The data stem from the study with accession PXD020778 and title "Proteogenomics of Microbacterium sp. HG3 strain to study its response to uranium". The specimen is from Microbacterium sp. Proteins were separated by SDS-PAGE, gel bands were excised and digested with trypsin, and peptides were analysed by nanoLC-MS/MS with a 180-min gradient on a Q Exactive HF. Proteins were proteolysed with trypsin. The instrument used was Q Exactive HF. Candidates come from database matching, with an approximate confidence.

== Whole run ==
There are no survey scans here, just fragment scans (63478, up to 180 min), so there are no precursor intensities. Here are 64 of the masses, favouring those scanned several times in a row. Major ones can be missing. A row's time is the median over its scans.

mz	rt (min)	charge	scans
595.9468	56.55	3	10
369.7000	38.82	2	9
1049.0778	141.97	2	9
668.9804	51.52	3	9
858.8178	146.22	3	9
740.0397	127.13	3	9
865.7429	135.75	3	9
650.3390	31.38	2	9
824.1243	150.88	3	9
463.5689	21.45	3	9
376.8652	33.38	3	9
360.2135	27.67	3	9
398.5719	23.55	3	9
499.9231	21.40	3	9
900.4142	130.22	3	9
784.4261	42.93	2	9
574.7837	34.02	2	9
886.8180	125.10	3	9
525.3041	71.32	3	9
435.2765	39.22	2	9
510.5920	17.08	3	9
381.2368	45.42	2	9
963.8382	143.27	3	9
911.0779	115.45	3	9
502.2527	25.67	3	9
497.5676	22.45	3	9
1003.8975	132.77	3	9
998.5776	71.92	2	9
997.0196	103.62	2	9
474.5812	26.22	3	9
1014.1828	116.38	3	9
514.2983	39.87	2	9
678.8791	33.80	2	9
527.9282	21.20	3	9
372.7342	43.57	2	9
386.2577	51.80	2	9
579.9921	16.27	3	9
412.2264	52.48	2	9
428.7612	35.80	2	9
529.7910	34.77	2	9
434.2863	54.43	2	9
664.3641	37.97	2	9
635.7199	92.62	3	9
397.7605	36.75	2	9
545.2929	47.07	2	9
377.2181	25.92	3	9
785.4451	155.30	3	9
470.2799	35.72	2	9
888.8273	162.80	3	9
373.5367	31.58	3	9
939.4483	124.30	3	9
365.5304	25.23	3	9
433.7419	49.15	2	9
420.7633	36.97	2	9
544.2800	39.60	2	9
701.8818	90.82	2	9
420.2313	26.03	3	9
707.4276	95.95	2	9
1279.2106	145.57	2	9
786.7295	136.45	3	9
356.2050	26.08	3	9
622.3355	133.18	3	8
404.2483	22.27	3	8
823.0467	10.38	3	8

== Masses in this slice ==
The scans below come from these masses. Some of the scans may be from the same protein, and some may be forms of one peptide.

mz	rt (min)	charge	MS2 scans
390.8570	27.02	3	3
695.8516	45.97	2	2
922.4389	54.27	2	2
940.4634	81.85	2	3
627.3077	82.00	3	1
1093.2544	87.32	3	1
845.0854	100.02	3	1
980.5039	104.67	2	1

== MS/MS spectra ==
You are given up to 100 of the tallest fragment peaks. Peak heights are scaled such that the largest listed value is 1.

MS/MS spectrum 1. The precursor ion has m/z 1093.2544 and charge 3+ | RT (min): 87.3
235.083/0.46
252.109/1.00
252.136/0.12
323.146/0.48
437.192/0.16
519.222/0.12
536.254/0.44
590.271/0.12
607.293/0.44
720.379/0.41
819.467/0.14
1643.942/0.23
Ranked matches:
1. NHANVAIVVSPQSYPGIIAAIGEGGTSLTQRR selected as M+1 - outside chance, 30%
2. NHANVAIVVSPQSYPAVIAAIADGGTTLSQRR selected as M+1 - outside chance, 30%
Peak labels under the best match: 252.11 -> b2; 323.15 -> b3; 437.19 -> b4; 536.25 -> b5; 607.29 -> b6; 720.38 -> b7; 235.08 -> b2-NH3; 590.27 -> b6-NH3

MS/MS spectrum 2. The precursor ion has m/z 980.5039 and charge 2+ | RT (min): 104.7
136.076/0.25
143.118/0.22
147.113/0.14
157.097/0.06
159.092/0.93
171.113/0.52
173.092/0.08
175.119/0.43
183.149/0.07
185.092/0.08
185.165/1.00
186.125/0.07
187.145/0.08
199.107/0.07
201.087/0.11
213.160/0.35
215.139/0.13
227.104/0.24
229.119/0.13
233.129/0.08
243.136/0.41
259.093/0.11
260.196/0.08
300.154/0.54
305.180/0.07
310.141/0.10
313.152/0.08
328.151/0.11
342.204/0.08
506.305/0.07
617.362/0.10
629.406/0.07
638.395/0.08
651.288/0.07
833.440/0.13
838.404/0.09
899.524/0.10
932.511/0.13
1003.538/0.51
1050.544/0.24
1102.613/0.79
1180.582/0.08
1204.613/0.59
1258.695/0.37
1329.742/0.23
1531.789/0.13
Ranked matches:
1. LEWSDAGVVAVTDELTVR - secure, 99%
Peak labels: 175.12 -> y1; 617.36 -> y5; 833.44 -> y7; 932.51 -> y8; 1003.54 -> y9; 1102.61 -> y10; 1258.70 -> y12; 1329.74 -> y13; 1531.79 -> y15; 243.14 -> b2; 215.14 -> a2; 143.12 -> internal VA-CO; 157.10 -> internal GV; 171.11 -> internal VA; 159.09 -> immonium W

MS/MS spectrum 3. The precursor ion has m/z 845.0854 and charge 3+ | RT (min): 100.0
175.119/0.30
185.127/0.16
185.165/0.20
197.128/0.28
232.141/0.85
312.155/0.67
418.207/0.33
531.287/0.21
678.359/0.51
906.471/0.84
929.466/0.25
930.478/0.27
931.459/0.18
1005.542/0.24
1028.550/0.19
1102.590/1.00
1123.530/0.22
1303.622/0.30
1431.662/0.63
Ranked matches:
1. IAGPGREFLMDDEPVDIFIADGR - probable, 90%
Peak labels: 175.12 -> y1; 232.14 -> y2; 418.21 -> y4; 531.29 -> y5; 678.36 -> y6; 906.47 -> y8; 1005.54 -> y9; 1102.59 -> y10; 185.13 -> b2; 1431.66 -> b13; 197.13 -> internal PV; 312.16 -> internal PVD

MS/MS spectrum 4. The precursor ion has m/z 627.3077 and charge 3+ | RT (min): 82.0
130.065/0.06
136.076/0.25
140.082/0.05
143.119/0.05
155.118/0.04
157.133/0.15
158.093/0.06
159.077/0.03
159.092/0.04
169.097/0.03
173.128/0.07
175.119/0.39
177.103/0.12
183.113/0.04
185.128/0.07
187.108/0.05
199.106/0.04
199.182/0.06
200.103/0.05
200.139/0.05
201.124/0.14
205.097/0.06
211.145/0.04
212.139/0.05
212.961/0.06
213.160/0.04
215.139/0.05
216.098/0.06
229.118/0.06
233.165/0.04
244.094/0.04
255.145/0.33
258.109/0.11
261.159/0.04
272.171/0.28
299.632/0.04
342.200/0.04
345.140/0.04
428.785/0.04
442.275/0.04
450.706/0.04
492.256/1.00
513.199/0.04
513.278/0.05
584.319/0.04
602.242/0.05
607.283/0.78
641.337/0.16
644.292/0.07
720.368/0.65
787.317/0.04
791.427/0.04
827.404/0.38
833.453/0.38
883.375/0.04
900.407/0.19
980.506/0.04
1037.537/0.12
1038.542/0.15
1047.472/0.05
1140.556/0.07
Ranked matches:
1. LSQEDAAQGFLLDGYPR - probable, 90%
Peak labels: 175.12 -> y1; 272.17 -> y2; 492.26 -> y4; 607.28 -> y5; 720.37 -> y6; 833.45 -> y7; 1037.54 -> y9; 201.12 -> b2; 644.29 -> b6; 900.41 -> b9; 1047.47 -> b10; 158.09 -> y1-NH3; 255.15 -> y2-NH3; 183.11 -> b2-H2O; 883.38 -> b9-NH3; 173.13 -> a2; 177.10 -> internal GF-CO; 200.10 -> internal AQ; 205.10 -> internal GF; 216.10 -> internal SQ; 229.12 -> internal LD; 233.17 -> internal FL-CO; 258.11 -> internal QE; 261.16 -> internal FL; 342.20 -> internal LLD; 345.14 -> internal SQE; 136.08 -> immonium Y; 1038.54 -> y9 iso1

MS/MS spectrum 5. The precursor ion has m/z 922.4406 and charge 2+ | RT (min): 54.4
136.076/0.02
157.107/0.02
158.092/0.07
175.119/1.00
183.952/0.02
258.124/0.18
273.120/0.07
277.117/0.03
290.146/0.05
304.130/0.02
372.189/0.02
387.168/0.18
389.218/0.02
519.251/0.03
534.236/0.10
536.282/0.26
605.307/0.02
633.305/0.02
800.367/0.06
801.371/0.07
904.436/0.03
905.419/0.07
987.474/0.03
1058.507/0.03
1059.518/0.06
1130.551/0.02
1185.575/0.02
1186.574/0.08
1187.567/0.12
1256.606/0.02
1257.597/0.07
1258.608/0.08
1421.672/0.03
Ranked matches:
1. SSFTYAGAATVAEFHER - probable, 90%
Protein: GMP reductase (guaB1, A0A4Y3QH09, Microbacterium testaceum)
Peak labels: 175.12 -> y1; 1059.52 -> y9; 1130.55 -> y10; 1187.57 -> y11; 1258.61 -> y12; 1421.67 -> y13; 157.11 -> y1-H2O; 158.09 -> y1-NH3; 304.13 -> b3-H2O; 277.12 -> internal EF; 136.08 -> immonium Y

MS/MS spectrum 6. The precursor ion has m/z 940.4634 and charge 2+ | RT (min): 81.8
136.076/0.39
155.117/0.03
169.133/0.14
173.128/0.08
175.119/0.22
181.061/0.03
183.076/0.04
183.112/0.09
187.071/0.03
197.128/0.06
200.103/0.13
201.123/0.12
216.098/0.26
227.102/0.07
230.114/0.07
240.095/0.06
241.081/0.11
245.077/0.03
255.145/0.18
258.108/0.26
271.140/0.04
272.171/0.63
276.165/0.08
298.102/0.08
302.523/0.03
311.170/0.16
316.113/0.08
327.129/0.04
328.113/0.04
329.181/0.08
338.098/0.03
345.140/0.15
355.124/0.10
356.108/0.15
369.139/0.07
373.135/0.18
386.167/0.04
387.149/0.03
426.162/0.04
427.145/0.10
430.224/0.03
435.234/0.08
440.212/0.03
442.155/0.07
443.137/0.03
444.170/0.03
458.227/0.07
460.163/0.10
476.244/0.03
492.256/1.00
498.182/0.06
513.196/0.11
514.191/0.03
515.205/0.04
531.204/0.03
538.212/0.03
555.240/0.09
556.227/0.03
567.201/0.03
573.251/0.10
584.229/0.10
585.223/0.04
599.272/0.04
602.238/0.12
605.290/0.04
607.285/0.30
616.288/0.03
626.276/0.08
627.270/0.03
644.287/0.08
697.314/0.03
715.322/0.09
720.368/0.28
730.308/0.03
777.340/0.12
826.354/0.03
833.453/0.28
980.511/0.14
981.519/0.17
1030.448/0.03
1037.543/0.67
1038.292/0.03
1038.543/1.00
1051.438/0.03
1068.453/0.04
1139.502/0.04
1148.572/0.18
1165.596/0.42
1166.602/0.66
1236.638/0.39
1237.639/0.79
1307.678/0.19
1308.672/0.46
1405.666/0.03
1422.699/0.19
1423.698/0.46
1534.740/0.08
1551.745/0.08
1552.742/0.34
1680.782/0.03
The same neutral mass as scan 4, at another charge and at about the same time. Recurring here: that scan's b6, y1, y2, y4, y5, y6, y7 and y9.
Ranked matches:
1. LSQEDAAQGFLLDGYPR - secure, 99%
Peak labels: 175.12 -> y1; 272.17 -> y2; 435.23 -> y3; 492.26 -> y4; 607.29 -> y5; 720.37 -> y6; 833.45 -> y7; 980.51 -> y8; 1037.54 -> y9; 1165.60 -> y10; 1236.64 -> y11; 1307.68 -> y12; 1422.70 -> y13; 1551.75 -> y14; 201.12 -> b2; 329.18 -> b3; 458.23 -> b4; 573.25 -> b5; 644.29 -> b6; 715.32 -> b7; 255.15 -> y2-NH3; 1148.57 -> y10-NH3; 1405.67 -> y13-NH3; 183.11 -> b2-H2O; 311.17 -> b3-H2O; 440.21 -> b4-H2O; 555.24 -> b5-H2O; 556.23 -> b5-NH3; 626.28 -> b6-H2O; 697.31 -> b7-H2O; 826.35 -> b8-NH3; 1030.45 -> b10-NH3; 173.13 -> a2; 187.07 -> internal DA; 200.10 -> internal AQ; 216.10 -> internal SQ; 230.11 -> internal QE-CO; 240.10 -> internal QE-H2O; 245.08 -> internal ED; 258.11 -> internal QE; 271.14 -> internal AAQ; 298.10 -> internal EDA-H2O; 316.11 -> internal EDA; 327.13 -> internal SQE-H2O; 345.14 -> internal SQE; 355.12 -> internal QED-H2O; 373.14 -> internal QED; 386.17 -> internal DAAQ; 387.15 -> internal EDAA; 444.17 -> internal QEDA; 136.08 -> immonium Y; 981.52 -> y8 iso1

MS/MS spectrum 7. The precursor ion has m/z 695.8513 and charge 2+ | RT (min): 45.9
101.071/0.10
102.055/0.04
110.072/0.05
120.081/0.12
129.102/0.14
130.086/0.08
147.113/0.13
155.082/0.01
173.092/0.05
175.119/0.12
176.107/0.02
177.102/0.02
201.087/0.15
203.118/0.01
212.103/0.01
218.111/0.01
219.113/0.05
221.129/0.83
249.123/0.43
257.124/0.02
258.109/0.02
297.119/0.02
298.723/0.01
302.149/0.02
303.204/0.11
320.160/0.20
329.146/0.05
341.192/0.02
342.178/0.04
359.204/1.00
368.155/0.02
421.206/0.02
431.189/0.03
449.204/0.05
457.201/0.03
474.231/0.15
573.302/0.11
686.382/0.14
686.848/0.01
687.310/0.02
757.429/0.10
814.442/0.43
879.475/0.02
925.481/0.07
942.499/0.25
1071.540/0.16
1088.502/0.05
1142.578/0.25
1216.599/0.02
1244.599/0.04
Ranked matches:
1. TFAEQGALVDPSR - secure, 99%
Peak labels: 175.12 -> y1; 359.20 -> y3; 474.23 -> y4; 573.30 -> y5; 686.38 -> y6; 814.44 -> y8; 942.50 -> y9; 1071.54 -> y10; 1142.58 -> y11; 249.12 -> b2; 320.16 -> b3; 449.20 -> b4; 341.19 -> y3-H2O; 342.18 -> y3-NH3; 457.20 -> y4-NH3; 925.48 -> y9-NH3; 302.15 -> b3-H2O; 431.19 -> b4-H2O; 687.31 -> b7-H2O; 221.13 -> a2; 421.21 -> a4; 686.85 -> parent-H2O(2+); 173.09 -> internal AE-CO; 201.09 -> internal AE; 219.11 -> internal FA; 257.12 -> internal QGA; 258.11 -> internal EQ; 329.15 -> internal AEQ; 101.07 -> immonium Q; 102.06 -> immonium E; 120.08 -> immonium F

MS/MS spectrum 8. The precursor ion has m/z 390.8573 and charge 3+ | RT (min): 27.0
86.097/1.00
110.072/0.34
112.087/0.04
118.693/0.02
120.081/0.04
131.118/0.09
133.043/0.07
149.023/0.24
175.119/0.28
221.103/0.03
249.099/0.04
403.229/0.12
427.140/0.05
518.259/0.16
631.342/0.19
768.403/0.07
Ranked matches:
1. LC(cam)EHLDIDR - secure, 99%
Peak labels: 175.12 -> y1; 403.23 -> y3; 518.26 -> y4; 631.34 -> y5; 768.40 -> y6; 427.14 -> internal C(cam)EH; 86.10 -> immonium L/I; 110.07 -> immonium H; 112.09 -> immonium R-NH3; 133.04 -> immonium C(cam)

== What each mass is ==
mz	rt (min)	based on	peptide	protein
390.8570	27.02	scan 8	LC(cam)EHLDIDR	-
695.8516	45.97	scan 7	TFAEQGALVDPSR	-
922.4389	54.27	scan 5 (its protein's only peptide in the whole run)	SSFTYAGAATVAEFHER	guaB1 (rests on one peptide)
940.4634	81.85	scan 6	LSQEDAAQGFLLDGYPR	-
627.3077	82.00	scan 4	LSQEDAAQGFLLDGYPR	-
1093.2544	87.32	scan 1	NHANVAIVVSPQSYPGIIAAIGEGGTSLTQRR selected as M+1 (only a guess)	-
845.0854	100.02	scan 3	IAGPGREFLMDDEPVDIFIADGR	-
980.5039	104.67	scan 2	LEWSDAGVVAVTDELTVR	-